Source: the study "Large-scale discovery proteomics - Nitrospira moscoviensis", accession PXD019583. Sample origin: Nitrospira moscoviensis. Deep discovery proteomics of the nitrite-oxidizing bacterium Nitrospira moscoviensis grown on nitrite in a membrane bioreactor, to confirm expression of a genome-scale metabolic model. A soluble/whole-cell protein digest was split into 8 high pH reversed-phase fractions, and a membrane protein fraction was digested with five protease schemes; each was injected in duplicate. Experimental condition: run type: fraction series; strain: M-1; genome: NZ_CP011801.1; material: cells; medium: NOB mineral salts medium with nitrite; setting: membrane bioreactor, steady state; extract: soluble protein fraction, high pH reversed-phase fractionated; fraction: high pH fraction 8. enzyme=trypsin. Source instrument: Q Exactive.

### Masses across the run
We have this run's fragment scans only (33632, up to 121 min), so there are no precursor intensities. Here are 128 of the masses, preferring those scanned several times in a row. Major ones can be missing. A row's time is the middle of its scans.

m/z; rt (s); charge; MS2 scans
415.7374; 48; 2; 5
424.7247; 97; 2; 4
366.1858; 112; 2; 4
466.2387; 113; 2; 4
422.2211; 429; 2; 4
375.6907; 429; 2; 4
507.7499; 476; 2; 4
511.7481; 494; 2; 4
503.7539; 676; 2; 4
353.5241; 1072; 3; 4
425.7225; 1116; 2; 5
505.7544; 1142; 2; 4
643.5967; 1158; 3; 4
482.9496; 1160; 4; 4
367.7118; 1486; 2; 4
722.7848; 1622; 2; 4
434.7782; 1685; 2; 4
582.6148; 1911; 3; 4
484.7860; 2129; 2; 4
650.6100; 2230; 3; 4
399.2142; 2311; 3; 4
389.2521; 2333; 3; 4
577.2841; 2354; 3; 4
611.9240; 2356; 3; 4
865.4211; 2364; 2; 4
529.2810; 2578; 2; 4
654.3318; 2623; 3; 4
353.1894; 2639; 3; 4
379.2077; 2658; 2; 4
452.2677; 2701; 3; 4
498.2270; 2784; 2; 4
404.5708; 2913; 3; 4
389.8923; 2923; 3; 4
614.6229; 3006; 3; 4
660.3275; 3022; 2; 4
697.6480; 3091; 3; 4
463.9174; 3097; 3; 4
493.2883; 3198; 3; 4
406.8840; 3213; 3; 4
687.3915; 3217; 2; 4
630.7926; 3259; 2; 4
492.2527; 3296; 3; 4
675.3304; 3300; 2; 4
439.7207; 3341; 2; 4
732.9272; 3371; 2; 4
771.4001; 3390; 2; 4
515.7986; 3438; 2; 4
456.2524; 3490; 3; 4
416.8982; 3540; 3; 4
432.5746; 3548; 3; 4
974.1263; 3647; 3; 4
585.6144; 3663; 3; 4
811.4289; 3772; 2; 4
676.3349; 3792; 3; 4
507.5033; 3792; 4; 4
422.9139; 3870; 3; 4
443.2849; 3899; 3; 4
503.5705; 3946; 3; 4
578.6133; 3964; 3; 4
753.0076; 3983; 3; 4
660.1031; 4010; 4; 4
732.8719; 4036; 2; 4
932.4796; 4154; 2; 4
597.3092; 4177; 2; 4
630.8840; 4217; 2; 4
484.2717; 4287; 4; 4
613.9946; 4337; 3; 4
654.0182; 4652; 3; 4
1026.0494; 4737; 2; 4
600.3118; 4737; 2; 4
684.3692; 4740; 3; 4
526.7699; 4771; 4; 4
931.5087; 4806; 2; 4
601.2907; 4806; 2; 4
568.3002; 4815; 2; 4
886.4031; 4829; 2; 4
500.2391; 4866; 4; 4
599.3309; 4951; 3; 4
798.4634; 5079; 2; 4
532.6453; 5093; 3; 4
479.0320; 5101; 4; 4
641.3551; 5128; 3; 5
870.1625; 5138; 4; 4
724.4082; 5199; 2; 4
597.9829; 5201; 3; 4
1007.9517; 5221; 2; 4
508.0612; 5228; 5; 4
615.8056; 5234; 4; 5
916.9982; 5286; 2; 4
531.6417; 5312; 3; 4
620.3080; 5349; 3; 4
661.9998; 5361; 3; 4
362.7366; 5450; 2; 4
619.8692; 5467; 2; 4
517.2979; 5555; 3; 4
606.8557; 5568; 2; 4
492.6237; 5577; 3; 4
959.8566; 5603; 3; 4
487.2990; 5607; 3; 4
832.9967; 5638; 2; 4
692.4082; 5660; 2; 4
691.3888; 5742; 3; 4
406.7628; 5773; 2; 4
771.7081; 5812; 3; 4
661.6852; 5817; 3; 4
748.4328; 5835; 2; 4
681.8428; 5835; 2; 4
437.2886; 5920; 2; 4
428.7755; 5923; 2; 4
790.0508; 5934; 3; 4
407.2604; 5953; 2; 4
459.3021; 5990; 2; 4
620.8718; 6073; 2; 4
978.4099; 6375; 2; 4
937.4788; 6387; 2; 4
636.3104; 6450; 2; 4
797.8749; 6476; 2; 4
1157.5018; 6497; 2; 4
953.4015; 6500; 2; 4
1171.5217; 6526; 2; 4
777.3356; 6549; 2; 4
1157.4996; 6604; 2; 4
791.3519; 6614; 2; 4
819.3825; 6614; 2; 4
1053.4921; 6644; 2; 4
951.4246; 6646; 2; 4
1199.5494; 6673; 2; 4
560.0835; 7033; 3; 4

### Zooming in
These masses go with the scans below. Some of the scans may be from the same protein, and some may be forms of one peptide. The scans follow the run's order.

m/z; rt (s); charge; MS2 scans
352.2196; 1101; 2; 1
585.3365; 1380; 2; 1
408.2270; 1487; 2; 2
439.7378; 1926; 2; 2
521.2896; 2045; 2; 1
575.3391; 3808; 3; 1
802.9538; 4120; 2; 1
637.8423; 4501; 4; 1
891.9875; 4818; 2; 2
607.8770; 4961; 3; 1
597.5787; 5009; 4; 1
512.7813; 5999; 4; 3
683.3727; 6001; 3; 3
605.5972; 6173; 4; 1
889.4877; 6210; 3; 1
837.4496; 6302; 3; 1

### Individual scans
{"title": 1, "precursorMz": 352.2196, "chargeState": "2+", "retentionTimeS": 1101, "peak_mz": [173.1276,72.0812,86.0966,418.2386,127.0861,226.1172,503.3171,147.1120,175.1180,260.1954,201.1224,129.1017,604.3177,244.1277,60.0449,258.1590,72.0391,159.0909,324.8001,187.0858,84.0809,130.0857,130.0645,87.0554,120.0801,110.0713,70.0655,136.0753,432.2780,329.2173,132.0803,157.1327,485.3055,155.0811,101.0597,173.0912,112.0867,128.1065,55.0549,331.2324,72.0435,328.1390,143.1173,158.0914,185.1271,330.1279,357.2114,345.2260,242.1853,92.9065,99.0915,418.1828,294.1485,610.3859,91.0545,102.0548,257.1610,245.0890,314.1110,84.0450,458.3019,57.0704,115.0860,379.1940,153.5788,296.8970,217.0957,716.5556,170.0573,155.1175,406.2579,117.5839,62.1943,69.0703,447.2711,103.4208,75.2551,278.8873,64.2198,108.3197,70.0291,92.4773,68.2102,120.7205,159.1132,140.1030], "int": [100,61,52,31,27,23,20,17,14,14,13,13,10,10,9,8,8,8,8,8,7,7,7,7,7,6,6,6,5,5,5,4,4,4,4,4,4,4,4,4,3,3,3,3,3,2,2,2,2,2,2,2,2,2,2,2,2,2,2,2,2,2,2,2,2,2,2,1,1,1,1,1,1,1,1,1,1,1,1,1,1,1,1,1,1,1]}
Candidate: SLATALK, probability 0.99
Protein: Methylaspartate mutase (NITMOv2_3302, A0A0K2GFF6)
Peak annotations: y1 +K = 147.1120, y2 +L = 260.1954, y3 +A = 331.2324, y4 +T = 432.2780, y5 +A = 503.3171, b2 +SL = 201.1224, y1-H2O = 129.1017, y1-NH3 = 130.0857, y2-H2O = 242.1853, y5-H2O = 485.3055, a1 = 60.0449, a2 = 173.1276, int ATA-H2O = 226.1172, int ATA = 244.1277, int LATA = 357.2114, imm. K-NH3 = 84.0809, imm. L/I = 86.0966

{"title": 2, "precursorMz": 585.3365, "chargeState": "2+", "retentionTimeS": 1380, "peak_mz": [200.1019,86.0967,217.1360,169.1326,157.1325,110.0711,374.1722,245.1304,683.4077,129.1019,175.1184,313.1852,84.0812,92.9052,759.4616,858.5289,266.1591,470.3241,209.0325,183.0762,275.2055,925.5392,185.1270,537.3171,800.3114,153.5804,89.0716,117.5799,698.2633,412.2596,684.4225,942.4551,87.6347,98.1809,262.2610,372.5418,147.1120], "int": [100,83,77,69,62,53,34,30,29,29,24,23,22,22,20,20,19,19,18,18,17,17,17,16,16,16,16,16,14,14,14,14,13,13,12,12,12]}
Candidate: LMEIALSHKK, probability 0.99
Protein: Uncharacterized protein (NITMOv2_3620, A0A0K2GHC3)
Peak annotations: y1 +K = 147.1120, y2 +K = 275.2055, y3 +H = 412.2596, y6 +ALS = 683.4077, y8 +EI = 925.5392, b2 +LM = 245.1304, b3 +E = 374.1722, y1-H2O = 129.1019, a2 = 217.1360, imm. K-NH3 = 84.0812, imm. L/I = 86.0967, imm. H = 110.0711

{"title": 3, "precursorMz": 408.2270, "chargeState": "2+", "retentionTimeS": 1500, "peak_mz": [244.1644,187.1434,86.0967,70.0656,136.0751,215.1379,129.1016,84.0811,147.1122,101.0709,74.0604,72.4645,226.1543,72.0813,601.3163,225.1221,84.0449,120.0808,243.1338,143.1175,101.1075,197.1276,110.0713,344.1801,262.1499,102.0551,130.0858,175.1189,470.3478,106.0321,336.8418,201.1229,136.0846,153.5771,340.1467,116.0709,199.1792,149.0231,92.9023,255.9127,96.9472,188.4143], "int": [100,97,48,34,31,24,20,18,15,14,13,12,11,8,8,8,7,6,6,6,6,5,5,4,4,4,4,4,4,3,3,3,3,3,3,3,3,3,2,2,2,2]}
Candidate: TLELDPK, probability 0.98
Protein: Uncharacterized protein (NITMOv2_3620, A0A0K2GHC3)
Peak annotations: y1 +K = 147.1122, y2 +P = 244.1644, y5 +ELD = 601.3163, b2 +TL = 215.1379, b3 +E = 344.1801, y1-H2O = 129.1016, y1-NH3 = 130.0858, y2-H2O = 226.1543, b2-H2O = 197.1276, a1 = 74.0604, a2 = 187.1434, int LE-H2O = 225.1221, int LE = 243.1338, imm. P = 70.0656, imm. E-H2O = 84.0449, imm. K-NH3 = 84.0811, imm. L/I = 86.0967, imm. K = 101.1075, imm. E = 102.0551

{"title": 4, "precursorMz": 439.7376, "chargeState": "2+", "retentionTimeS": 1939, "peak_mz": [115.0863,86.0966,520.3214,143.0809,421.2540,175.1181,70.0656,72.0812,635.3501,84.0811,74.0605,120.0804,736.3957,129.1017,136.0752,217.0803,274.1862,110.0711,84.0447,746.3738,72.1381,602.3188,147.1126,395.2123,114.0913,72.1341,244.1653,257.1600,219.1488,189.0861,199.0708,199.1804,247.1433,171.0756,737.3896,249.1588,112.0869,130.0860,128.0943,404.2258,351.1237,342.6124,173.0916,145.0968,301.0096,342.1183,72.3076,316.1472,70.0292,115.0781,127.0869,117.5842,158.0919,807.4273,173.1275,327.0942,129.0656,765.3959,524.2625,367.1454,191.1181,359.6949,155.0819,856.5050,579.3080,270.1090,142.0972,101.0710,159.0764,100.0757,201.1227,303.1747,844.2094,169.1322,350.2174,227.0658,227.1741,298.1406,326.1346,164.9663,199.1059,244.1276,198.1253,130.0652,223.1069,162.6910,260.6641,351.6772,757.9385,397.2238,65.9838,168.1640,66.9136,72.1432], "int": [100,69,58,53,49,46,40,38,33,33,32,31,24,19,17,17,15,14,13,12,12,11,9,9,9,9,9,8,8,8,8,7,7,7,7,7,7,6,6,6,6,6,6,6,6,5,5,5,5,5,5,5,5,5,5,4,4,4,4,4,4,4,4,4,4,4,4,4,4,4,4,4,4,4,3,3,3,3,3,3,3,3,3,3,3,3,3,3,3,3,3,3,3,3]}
Candidate: AATDVFVR, probability 0.99
Protein: Methylaspartate mutase (NITMOv2_3302, A0A0K2GFF6)
Peak annotations: y1 +R = 175.1181, y2 +V = 274.1862, y3 +F = 421.2540, y4 +V = 520.3214, y4++ = 260.6641, y5 +D = 635.3501, y6 +T = 736.3957, y7 +A = 807.4273, b2 +AA = 143.0809, b3 +T = 244.1276, y1-NH3 = 158.0919, y2-NH3 = 257.1600, y6-H2O++ = 359.6949, y7-H2O++ = 395.2123, a2 = 115.0863, int AT-CO = 145.0968, int AT-H2O = 155.0819, int AT = 173.0916, int TD-CO = 189.0861, int TD-H2O = 199.0708, int TD = 217.0803, int VF-CO = 219.1488, int VF = 247.1433, int TDV-H2O = 298.1406, int TDV = 316.1472, imm. V = 72.0812, imm. T = 74.0605, imm. R-NH3 = 112.0869, imm. F = 120.0804

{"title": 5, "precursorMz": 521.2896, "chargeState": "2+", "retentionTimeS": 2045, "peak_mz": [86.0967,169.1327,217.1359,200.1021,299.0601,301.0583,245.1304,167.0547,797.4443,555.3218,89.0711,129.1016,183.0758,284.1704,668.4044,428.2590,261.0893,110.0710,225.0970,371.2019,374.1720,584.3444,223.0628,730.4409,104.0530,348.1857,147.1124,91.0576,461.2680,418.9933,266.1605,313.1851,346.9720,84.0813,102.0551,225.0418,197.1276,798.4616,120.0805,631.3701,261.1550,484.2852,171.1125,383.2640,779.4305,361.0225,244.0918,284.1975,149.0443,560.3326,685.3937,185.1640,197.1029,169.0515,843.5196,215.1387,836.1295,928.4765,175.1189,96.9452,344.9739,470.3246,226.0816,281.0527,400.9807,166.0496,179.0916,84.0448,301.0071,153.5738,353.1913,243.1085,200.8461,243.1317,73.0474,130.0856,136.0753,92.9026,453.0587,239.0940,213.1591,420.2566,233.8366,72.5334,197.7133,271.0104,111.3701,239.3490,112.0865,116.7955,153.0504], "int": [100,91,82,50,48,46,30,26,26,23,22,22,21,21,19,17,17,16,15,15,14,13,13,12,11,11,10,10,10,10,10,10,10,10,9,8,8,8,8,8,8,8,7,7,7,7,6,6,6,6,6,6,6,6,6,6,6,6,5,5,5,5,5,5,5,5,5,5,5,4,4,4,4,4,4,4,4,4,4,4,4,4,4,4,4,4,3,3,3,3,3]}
Against scan 2, the neutral mass is about 128.09 Da lighter. Recurring here: scan 2's b2, b3 and y1. Shifted by that mass: scan 2's y3 to 284.1704 (y2 here), y6 to 555.3218 (y5 here), y8 to 797.4443 (y7 here).
Candidate: LMEIALSHK, probability 0.99
Protein: Uncharacterized protein (NITMOv2_3620, A0A0K2GHC3)
Peak annotations: y1 +K = 147.1124, y2 +H = 284.1704, y3 +S = 371.2019, y4 +L = 484.2852, y5 +A = 555.3218, y6 +I = 668.4044, y7 +E = 797.4443, b2 +LM = 245.1304, b3 +E = 374.1720, y1-H2O = 129.1016, y1-NH3 = 130.0856, y2-H2O = 266.1605, y3-H2O = 353.1913, y7-H2O = 779.4305, a2 = 217.1359, imm. E-H2O = 84.0448, imm. K-NH3 = 84.0813, imm. L/I = 86.0967, imm. E = 102.0551, imm. M = 104.0530, imm. H = 110.0710
Likely also present: AQIVAVISNK, 2+, precursor 521.81. Ions: b2 = 200.1021, y2 = 261.1550, b3 = 313.1851, y3 = 348.1857, y4 = 461.2680, y6 = 631.3701, y7 = 730.4409, y8 = 843.5196

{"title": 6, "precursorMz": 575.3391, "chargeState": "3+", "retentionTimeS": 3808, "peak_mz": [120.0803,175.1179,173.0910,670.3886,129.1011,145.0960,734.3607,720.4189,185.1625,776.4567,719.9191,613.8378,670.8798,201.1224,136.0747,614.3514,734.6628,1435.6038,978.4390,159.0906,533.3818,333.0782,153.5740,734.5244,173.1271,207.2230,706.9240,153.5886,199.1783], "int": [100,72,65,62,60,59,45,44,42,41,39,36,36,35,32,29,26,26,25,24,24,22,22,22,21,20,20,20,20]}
Candidate: TALVITENIRPVLER, probability 0.90
Protein: Methylaspartate mutase (NITMOv2_3302, A0A0K2GFF6)
Peak annotations: y1 +R = 175.1179, y10++ = 613.8378, y11++ +I = 670.3886, y12++ +V = 719.9191, y13++ +L = 776.4567, b2 +TA = 173.0910, a2 = 145.0960, y12++ isotope = 720.4189

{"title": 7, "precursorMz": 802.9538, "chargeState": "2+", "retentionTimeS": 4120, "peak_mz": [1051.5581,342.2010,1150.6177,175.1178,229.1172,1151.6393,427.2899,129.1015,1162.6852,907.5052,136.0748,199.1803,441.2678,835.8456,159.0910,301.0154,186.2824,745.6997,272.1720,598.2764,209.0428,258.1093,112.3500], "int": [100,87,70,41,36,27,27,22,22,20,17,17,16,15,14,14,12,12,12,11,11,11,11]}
Candidate: LDLIVGSGGILSHAPR, probability 0.90
Protein: Methylaspartate mutase (NITMOv2_3302, A0A0K2GFF6)
Peak annotations: y1 +R = 175.1178, y2 +P = 272.1720, y9 = 907.5052, y11 +GS = 1051.5581, y12 +V = 1150.6177, b2 +LD = 229.1172, b3 +L = 342.2010, int DLIV = 441.2678

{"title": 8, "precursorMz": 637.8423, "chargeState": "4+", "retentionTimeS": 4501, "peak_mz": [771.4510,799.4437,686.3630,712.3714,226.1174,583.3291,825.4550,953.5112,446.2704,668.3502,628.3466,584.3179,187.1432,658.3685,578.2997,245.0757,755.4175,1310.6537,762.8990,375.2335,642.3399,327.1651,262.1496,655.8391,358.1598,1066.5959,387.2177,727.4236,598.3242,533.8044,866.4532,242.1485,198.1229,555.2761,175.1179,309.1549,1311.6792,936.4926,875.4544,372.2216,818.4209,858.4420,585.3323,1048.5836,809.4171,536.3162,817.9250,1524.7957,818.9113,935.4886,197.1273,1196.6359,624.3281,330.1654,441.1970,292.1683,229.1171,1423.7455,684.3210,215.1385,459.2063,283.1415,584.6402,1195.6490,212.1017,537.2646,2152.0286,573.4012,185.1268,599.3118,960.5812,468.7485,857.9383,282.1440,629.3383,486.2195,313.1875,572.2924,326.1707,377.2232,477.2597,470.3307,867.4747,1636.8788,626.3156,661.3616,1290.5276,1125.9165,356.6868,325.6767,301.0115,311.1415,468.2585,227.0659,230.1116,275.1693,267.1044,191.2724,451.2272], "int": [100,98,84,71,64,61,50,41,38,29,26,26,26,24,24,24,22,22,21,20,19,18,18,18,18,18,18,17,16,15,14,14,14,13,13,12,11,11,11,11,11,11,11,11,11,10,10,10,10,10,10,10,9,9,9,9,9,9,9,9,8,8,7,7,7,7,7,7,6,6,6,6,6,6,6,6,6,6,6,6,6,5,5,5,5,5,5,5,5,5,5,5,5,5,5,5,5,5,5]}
Candidate: MVRPTTIPQTLDELQIEHAISR, probability 0.99
Protein: Methylaspartate mutase (NITMOv2_3302, A0A0K2GFF6)
Peak annotations: y1 +R = 175.1179, y2 +S = 262.1496, y3 +I = 375.2335, y4 +A = 446.2704, y5 +H = 583.3291, y5++ = 292.1683, y6 +E = 712.3714, y6++ = 356.6868, y7 +I = 825.4550, y8 +Q = 953.5112, y8++ = 477.2597, y9 +L = 1066.5959, y9++ = 533.8044, y10 +E = 1195.6490, y10++ = 598.3242, y11 +D = 1310.6537, y11++ = 655.8391, y12 +L = 1423.7455, y13 +T = 1524.7957, y13++ = 762.8990, y15++ +PQ = 875.4544, b3 +MVR = 387.2177, b6 +PTT = 686.3630, b7 +I = 799.4437, y8-NH3 = 936.4926, y8-H2O++ = 468.2585, y8-NH3++ = 468.7485, y9-H2O = 1048.5836, y14-H2O++ = 817.9250, y14-NH3++ = 818.4209, y15-H2O++ = 866.4532, b6-H2O = 668.3502, a6 = 658.3685, a7 = 771.4510, int AI = 185.1268, int TI-CO = 187.1432, int TI-H2O = 197.1273, int PQ-CO = 198.1229, int QT-H2O = 212.1017, int TI = 215.1385, int PQ = 226.1174, int DE-H2O = 227.0659, int LD = 229.1171, int QT = 230.1116, int LQ = 242.1485, int DE = 245.0757, int PQT-H2O = 309.1549, int PQT = 327.1651, int TLD = 330.1654, int LDE = 358.1598, int IEHA = 451.2272, int TLDE = 459.2063, int DELQ = 486.2195, int PQTLD = 555.2761, int PQTLDE = 684.3210

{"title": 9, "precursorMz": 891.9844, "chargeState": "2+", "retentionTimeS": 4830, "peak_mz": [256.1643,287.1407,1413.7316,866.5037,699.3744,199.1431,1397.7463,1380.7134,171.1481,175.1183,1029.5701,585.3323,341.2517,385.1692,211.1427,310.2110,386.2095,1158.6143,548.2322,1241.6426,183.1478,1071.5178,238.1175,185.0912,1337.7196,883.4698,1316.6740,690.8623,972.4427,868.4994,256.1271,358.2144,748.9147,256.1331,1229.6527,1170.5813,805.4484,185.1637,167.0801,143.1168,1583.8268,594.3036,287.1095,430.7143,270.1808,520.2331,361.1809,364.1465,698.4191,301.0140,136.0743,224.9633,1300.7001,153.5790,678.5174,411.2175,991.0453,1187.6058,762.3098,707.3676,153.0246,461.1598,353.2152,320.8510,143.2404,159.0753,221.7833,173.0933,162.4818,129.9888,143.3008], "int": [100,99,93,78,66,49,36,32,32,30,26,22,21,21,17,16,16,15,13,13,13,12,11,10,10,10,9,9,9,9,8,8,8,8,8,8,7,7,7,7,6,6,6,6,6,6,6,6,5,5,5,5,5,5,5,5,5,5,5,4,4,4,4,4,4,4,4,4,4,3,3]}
Candidate: VVGLPSAEYPALPAIER isolated at M+1, probability 0.90
Protein: Beta sliding clamp (dnaN, A0A0K2G663)
Peak annotations: y1 +R = 175.1183, y5 = 585.3323, y6 +L = 698.4191, y8 +PA = 866.5037, y9 +Y = 1029.5701, y10 +E = 1158.6143, y11 +A = 1229.6527, y12 +S = 1316.6740, y13 +P = 1413.7316, y13++ = 707.3676, y15 +GL = 1583.8268, b2 +VV = 199.1431, b3 +G = 256.1643, a2 = 171.1481, int SA = 159.0753, int PS-H2O = 167.0801, int LP-CO = 183.1478, int PS = 185.0912, int LP = 211.1427, int PSA-H2O = 238.1175, int PSA = 256.1271, int VGL = 270.1808, int ALPA = 353.2152, int AEY = 364.1465, int PSAE = 385.1692, int PSAEY = 548.2322, imm. Y = 136.0743

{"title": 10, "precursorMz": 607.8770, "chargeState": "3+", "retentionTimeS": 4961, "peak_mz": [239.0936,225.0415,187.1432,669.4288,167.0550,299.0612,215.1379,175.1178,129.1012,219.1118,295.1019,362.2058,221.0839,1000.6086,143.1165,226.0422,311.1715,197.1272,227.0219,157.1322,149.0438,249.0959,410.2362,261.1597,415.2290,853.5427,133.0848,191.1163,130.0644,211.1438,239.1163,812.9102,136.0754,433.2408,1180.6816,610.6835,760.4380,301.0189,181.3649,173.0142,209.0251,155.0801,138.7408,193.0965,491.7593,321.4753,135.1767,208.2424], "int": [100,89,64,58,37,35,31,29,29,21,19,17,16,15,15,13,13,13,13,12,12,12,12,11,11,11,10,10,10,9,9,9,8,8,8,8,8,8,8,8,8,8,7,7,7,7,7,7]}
Candidate: no reliable match

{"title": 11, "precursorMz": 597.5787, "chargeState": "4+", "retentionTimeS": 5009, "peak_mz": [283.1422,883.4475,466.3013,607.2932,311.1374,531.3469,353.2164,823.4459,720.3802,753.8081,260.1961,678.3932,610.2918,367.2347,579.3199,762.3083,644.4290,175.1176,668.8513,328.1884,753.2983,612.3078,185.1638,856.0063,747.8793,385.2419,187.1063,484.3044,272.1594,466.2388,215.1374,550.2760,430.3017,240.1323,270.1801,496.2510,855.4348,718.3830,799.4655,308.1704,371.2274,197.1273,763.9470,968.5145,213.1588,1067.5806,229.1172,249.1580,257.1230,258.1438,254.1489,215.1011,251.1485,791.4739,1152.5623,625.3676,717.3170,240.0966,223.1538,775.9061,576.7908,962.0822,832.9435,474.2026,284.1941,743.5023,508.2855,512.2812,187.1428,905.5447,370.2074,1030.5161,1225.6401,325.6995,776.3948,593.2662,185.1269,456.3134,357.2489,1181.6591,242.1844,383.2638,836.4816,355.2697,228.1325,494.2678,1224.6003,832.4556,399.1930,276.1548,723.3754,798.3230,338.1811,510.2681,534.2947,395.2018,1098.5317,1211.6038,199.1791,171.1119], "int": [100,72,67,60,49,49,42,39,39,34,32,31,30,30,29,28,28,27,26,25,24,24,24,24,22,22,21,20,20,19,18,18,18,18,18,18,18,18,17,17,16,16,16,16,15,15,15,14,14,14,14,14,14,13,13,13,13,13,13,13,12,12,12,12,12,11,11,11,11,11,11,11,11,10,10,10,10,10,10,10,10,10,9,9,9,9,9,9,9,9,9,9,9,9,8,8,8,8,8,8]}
Candidate: AALGAGAIVIDVLASNDGRLPHEK, probability 0.90
Protein: Methylaspartate mutase (NITMOv2_3302, A0A0K2GFF6)
Peak annotations: y2 +EK = 276.1548, y4 +PH = 510.2681, y7 +GRL = 836.4816, y10 +SND = 1152.5623, y10++ = 576.7908, y11++ +A = 612.3078, y12++ +L = 668.8513, y13++ +V = 718.3830, y14++ +D = 775.9061, y15++ +I = 832.4556, b7 = 512.2812, b8 +I = 625.3676, y2-H2O = 258.1438, y3-H2O = 395.2018, y15-H2O++ = 823.4459, b7-H2O = 494.2678
Likely also present: ASGIHLVLATQRPSVDVLTGLIK, 4+, precursor 597.85. Ions: y2 = 260.1961, y4 = 430.3017, b5 = 466.2388, y5 = 531.3469, b6 = 579.3199, y6 = 644.4290, b7 = 678.3932, y7 = 743.5023, b8 = 791.4739

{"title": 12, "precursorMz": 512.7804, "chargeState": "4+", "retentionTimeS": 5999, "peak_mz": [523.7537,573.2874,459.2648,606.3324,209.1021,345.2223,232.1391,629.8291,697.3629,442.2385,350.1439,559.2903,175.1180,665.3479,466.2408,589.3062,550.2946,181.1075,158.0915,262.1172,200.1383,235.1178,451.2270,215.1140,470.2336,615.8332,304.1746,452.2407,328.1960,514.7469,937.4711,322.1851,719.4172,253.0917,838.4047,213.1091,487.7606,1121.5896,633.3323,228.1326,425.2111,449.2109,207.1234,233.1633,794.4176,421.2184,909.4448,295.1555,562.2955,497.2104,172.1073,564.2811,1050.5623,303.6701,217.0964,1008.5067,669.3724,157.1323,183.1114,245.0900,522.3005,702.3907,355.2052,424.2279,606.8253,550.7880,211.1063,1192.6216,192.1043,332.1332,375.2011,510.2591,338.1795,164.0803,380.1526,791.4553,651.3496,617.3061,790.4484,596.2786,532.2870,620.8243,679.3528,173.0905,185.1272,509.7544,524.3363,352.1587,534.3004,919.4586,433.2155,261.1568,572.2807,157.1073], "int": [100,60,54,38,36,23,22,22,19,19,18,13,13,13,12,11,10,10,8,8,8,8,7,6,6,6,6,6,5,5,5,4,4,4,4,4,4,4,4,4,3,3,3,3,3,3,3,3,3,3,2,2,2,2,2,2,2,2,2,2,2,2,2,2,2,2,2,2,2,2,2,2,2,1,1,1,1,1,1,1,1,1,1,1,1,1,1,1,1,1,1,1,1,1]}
Candidate: HALEVFPHDVLALFNLGR, probability 0.99
Protein: Uncharacterized protein (NITMOv2_3620, A0A0K2GHC3)
Peak annotations: y1 +R = 175.1180, y2 +G = 232.1391, y3 +L = 345.2223, y4 +N = 459.2648, y5 +F = 606.3324, y5++ = 303.6701, y6 +L = 719.4172, y7 +A = 790.4484, b2 +HA = 209.1021, b3 +L = 322.1851, b4 +E = 451.2270, b5 +V = 550.2946, b6 +F = 697.3629, b7 +P = 794.4176, b8++ +H = 466.2408, b9++ +D = 523.7537, b10++ +V = 573.2874, b11++ +L = 629.8291, b12++ +A = 665.3479, y1-H2O = 157.1073, y1-NH3 = 158.0915, y2-NH3 = 215.1140, y3-NH3 = 328.1960, y4-NH3 = 442.2385, y5-NH3 = 589.3062, y5-NH3++ = 295.1555, y6-NH3 = 702.3907, b3-H2O = 304.1746, b4-H2O = 433.2155, b5-H2O = 532.2870, b6-H2O = 679.3528, b9-H2O++ = 514.7469, b10-H2O++ = 564.2811, b11-H2O++ = 620.8243, a2 = 181.1075, a5 = 522.3005, a6 = 669.3724, int AL-CO = 157.1323, int AL = 185.1272, int NL-CO = 200.1383, int PH-CO = 207.1234, int NL = 228.1326, int LF-CO = 233.1633, int PH = 235.1178, int HD = 253.0917, int LF = 261.1568, int FN = 262.1172, int PHD = 350.1439, int HDV = 352.1587, int LFN = 375.2011, int PHDV = 449.2109, int FPHD = 497.2104, int PHDVL = 562.2955, int PHDVLA = 633.3323

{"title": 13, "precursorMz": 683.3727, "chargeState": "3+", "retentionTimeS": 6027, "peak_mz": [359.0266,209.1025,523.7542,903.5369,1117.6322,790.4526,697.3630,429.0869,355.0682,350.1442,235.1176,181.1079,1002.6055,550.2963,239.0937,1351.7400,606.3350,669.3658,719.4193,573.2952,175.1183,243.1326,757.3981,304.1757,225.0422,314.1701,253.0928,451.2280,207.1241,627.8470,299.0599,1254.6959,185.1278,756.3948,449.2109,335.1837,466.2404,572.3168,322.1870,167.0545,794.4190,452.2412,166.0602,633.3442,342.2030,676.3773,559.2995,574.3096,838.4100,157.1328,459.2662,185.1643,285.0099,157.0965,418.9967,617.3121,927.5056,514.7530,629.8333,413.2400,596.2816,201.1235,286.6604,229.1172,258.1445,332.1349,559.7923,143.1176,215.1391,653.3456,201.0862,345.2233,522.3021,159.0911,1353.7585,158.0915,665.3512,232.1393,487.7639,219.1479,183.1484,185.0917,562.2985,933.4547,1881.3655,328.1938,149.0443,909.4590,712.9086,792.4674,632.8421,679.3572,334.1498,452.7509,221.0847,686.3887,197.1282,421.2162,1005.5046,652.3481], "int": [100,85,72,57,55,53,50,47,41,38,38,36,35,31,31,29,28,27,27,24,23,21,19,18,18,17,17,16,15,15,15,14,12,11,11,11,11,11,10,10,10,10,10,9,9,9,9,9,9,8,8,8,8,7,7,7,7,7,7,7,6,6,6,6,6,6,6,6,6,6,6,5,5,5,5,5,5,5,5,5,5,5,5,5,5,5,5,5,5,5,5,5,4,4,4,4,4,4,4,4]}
The same neutral mass as scan 12, at another charge and at about the same time. Shared peaks include scan 12's b12++, y1, y2, y3, y4, y5, y6 and y7.
Candidate: HALEVFPHDVLALFNLGR, probability 0.99
Protein: Uncharacterized protein (NITMOv2_3620, A0A0K2GHC3)
Peak annotations: y1 +R = 175.1183, y2 +G = 232.1393, y3 +L = 345.2233, y4 +N = 459.2662, y5 +F = 606.3350, y6 +L = 719.4193, y7 +A = 790.4526, y8 +L = 903.5369, y9 +V = 1002.6055, y10 +D = 1117.6322, y11 +H = 1254.6959, y11++ = 627.8470, y12 +P = 1351.7400, y12++ = 676.3773, b2 +HA = 209.1025, b3 +L = 322.1870, b4 +E = 451.2280, b5 +V = 550.2963, b6 +F = 697.3630, b7 +P = 794.4190, b8++ +H = 466.2404, b9++ +D = 523.7542, b10++ +V = 573.2952, b11++ +L = 629.8333, b12++ +A = 665.3512, y1-NH3 = 158.0915, y3-NH3 = 328.1938, b3-H2O = 304.1757, b6-H2O = 679.3572, b9-H2O++ = 514.7530, a2 = 181.1079, a5 = 522.3021, a6 = 669.3658, int AL-CO = 157.1328, int AL = 185.1278, int EV-CO = 201.1235, int PH-CO = 207.1241, int LE-CO = 215.1391, int EV = 229.1172, int PH = 235.1176, int LE = 243.1326, int HD = 253.0928, int ALE = 314.1701, int LEV = 342.2030, int PHD = 350.1442, int ALEV = 413.2400, int PHDV = 449.2109, int PHDVL = 562.2985

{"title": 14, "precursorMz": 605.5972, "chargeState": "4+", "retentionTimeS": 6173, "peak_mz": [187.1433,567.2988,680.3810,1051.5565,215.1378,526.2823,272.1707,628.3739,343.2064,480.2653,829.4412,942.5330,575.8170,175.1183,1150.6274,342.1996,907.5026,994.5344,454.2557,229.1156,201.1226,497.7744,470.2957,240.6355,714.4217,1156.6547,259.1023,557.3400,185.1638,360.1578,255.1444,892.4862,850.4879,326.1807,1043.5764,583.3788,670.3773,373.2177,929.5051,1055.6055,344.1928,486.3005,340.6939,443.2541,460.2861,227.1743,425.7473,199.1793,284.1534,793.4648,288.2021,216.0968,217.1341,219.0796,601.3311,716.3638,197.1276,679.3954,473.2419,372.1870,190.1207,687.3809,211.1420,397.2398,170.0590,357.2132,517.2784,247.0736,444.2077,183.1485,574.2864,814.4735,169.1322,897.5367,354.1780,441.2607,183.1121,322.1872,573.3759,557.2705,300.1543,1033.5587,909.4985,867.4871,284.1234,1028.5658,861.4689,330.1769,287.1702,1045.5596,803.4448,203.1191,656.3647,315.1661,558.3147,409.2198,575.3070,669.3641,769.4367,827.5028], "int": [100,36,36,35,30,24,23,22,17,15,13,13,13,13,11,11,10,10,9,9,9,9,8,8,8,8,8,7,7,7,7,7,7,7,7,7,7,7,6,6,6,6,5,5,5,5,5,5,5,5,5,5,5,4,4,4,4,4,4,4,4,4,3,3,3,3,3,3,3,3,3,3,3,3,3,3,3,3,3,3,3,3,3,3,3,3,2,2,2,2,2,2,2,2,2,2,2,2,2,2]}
Relative to scan 7, the neutral mass is about 814.47 Da heavier. The peaks in common include scan 7's y1, y2, y9, y11 and y12. Moved by the same mass: scan 7's b2 to 1043.5764 (b9 here), b3 to 1156.6547 (b10 here).
Candidate: TLIDMLKLDLIVGSGGILSHAPR, probability 0.99
Protein: Methylaspartate mutase (NITMOv2_3302, A0A0K2GFF6)
Peak annotations: y1 +R = 175.1183, y2 +P = 272.1707, y3 +A = 343.2064, y4 +H = 480.2653, y4++ = 240.6355, y5 +S = 567.2988, y5++ = 284.1534, y6 +L = 680.3810, y6++ = 340.6939, y7 +I = 793.4648, y7++ = 397.2398, y8 +G = 850.4879, y8++ = 425.7473, y9 +G = 907.5026, y9++ = 454.2557, y10 +S = 994.5344, y10++ = 497.7744, y11 +G = 1051.5565, y11++ = 526.2823, y12 +V = 1150.6274, y12++ = 575.8170, b2 +TL = 215.1378, b4 +ID = 443.2541, b5 +M = 574.2864, b6 +L = 687.3809, b9 +KLD = 1043.5764, b10 +L = 1156.6547, y2-NH3 = 255.1444, y3-NH3 = 326.1807, y11-H2O = 1033.5587, y11-H2O++ = 517.2784, b2-H2O = 197.1276, b6-H2O = 669.3641, a2 = 187.1433, precursor-NH3++++ = 601.3311, int LS-H2O = 183.1121, int LI-CO = 199.1793, int LS = 201.1226, int DM-CO = 219.0796, int LI = 227.1743, int ID = 229.1156, int DM = 247.0736, int GSGG = 259.1023, int SGGI = 315.1661, int LID = 342.1996, int KLD = 357.2132, int IDM = 360.1578, int LSHA = 409.2198, int LKLD = 470.2957, int LIDM = 473.2419

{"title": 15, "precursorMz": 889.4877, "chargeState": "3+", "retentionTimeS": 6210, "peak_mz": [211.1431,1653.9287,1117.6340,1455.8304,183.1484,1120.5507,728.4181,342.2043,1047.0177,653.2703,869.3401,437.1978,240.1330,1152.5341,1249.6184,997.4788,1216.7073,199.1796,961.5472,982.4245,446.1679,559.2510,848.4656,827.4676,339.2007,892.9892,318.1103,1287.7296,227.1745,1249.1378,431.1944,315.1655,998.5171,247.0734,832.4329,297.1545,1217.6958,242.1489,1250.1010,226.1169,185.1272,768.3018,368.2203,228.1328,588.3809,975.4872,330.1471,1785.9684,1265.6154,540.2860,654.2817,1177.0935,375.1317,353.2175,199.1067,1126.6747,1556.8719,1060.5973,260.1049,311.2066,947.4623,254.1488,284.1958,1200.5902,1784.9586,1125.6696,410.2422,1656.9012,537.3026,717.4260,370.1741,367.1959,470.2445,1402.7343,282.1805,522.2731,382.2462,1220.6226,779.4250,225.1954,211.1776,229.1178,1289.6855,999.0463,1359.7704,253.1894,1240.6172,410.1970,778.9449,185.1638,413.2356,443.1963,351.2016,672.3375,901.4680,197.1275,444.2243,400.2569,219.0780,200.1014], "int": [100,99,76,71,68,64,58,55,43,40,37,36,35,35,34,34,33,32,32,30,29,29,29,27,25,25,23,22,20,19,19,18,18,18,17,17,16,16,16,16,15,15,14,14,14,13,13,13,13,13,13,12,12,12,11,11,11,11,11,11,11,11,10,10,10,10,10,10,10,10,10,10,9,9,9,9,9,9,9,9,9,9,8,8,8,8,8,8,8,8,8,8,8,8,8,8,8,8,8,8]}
Candidate: LIDMAGAPIMPTPAAVGVIMETIAKR, probability 0.90
Protein: Methylaspartate mutase (NITMOv2_3302, A0A0K2GFF6)
Peak annotations: y5 = 588.3809, y6 +E = 717.4260, y7 +M = 848.4656, y8 +I = 961.5472, y9 +V = 1060.5973, y10 +G = 1117.6340, y11 +V = 1216.7073, y12 +A = 1287.7296, y14 +PA = 1455.8304, y14++ = 728.4181, y15 +T = 1556.8719, y15++ = 778.9449, y16 +P = 1653.9287, y16++ = 827.4676, y17 +M = 1784.9586, y17++ = 892.9892, y24++ = 1220.6226, b2 +LI = 227.1745, b3 +D = 342.2043, b7 = 672.3375, a2 = 199.1796, int AGA = 200.1014, int GAP = 226.1169, int PAA = 240.1330, int AAV = 242.1489, int MAG = 260.1049, int API = 282.1805, int AGAP = 297.1545, int DMA = 318.1103, int MPT = 330.1471, int GAPI = 339.2007, int PTPA = 367.1959, int DMAG = 375.1317, int IDMA = 431.1944, int PTPAAV = 537.3026, int PIMPT = 540.2860, y17 isotope = 1785.9684
Likely also present: GIGSLFVTNDREIIGILTDTDMMR, 3+, precursor 889.78. Ions: b3 = 228.1328, b4 = 315.1655, y3 = 437.1978, y5 = 653.2703, y6 = 768.3018, y7 = 869.3401, y8 = 982.4245, y10 = 1152.5341, y11 = 1265.6154, b13 = 1402.7343

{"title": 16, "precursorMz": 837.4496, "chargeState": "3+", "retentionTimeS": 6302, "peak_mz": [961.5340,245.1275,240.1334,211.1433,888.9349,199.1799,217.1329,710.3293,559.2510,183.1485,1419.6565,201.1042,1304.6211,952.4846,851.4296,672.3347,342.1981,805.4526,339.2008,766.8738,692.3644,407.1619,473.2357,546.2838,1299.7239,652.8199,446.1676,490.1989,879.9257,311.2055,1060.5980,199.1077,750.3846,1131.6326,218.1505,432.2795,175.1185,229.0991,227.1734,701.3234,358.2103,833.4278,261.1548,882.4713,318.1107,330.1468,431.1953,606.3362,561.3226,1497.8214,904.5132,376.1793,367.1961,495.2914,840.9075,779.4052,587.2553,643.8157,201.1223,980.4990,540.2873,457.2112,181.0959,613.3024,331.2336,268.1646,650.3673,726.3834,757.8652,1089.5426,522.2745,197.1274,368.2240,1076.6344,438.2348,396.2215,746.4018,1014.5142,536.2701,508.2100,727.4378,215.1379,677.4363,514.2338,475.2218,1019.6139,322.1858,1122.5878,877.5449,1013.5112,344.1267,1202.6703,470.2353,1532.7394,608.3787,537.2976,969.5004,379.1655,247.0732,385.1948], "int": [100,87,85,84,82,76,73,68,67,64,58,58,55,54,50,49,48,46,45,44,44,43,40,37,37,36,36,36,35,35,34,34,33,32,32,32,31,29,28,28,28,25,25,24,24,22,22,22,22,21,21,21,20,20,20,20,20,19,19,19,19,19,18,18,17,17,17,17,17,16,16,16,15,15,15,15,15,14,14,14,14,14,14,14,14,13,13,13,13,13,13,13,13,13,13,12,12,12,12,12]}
Against scan 15, the neutral mass is about 156.11 Da lighter. Recurring here: that scan's b2, b3 and b7. Moved by the same mass: scan 15's y6 to 561.3226 (y5 here), y7 to 692.3644 (y6 here), y10 to 961.5340 (y9 here), y11 to 1060.5980 (y10 here), y12 to 1131.6326 (y11 here).
Candidate: LIDMAGAPIMPTPAAVGVIMETIAK, probability 0.99
Protein: Methylaspartate mutase (NITMOv2_3302, A0A0K2GFF6)
Peak annotations: y2 +AK = 218.1505, y3 +I = 331.2336, y4 +T = 432.2795, y5 +E = 561.3226, y6 +M = 692.3644, y7 +I = 805.4526, y8 +V = 904.5132, y9 +G = 961.5340, y10 +V = 1060.5980, y11 +A = 1131.6326, y12 +A = 1202.6703, y13 +P = 1299.7239, y13++ = 650.3673, y15 +PT = 1497.8214, b2 +LI = 227.1734, b3 +D = 342.1981, b4 +M = 473.2357, b7 +AGA = 672.3347, b9 +PI = 882.4713, b10 +M = 1013.5112, y2-NH3 = 201.1223, a2 = 199.1799, int PAA = 240.1334, int DMA = 318.1107, int MPT = 330.1468, int GAPI = 339.2008, int PTPA = 367.1961, int PAAVG = 396.2215, int IDMA = 431.1953, int PTPAA = 438.2348, int IMET = 475.2218, int PAAVGV = 495.2914, int PTPAAV = 537.2976, b10 isotope = 1014.5142

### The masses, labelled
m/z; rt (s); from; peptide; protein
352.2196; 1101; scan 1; SLATALK; Methylaspartate mutase (A0A0K2GFF6)
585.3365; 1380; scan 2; LMEIALSHKK; Uncharacterized protein (A0A0K2GHC3)
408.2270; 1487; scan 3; TLELDPK; Uncharacterized protein (A0A0K2GHC3)
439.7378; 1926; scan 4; AATDVFVR; Methylaspartate mutase (A0A0K2GFF6)
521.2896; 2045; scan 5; LMEIALSHK; Uncharacterized protein (A0A0K2GHC3)
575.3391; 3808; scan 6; TALVITENIRPVLER; Methylaspartate mutase (A0A0K2GFF6)
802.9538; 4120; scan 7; LDLIVGSGGILSHAPR; Methylaspartate mutase (A0A0K2GFF6)
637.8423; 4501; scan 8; MVRPTTIPQTLDELQIEHAISR; Methylaspartate mutase (A0A0K2GFF6)
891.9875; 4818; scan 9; VVGLPSAEYPALPAIER isolated at M+1; dnaN
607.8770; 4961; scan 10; not assigned; -
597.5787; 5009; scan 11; AALGAGAIVIDVLASNDGRLPHEK; Methylaspartate mutase (A0A0K2GFF6)
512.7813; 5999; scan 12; HALEVFPHDVLALFNLGR; Uncharacterized protein (A0A0K2GHC3)
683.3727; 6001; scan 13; HALEVFPHDVLALFNLGR; Uncharacterized protein (A0A0K2GHC3)
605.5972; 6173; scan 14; TLIDMLKLDLIVGSGGILSHAPR; Methylaspartate mutase (A0A0K2GFF6)
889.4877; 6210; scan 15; LIDMAGAPIMPTPAAVGVIMETIAKR; Methylaspartate mutase (A0A0K2GFF6)
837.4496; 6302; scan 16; LIDMAGAPIMPTPAAVGVIMETIAK; Methylaspartate mutase (A0A0K2GFF6)

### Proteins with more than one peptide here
- Scans 1, 4, 6, 7, 8, 11, 14, 15 and 16: 9 peptides of Methylaspartate mutase (NITMOv2_3302, A0A0K2GFF6). These scans cover residues 131-154, 224-238, 266-291, 363-384, 396-402, 422-444 and 485-492 of its 615 residues.
- Scans 2, 3, 5, 12 and 13: 4 peptides of Uncharacterized protein (NITMOv2_3620, A0A0K2GHC3). These scans cover residues 111-128, 188-194 and 202-211 of its 270 residues.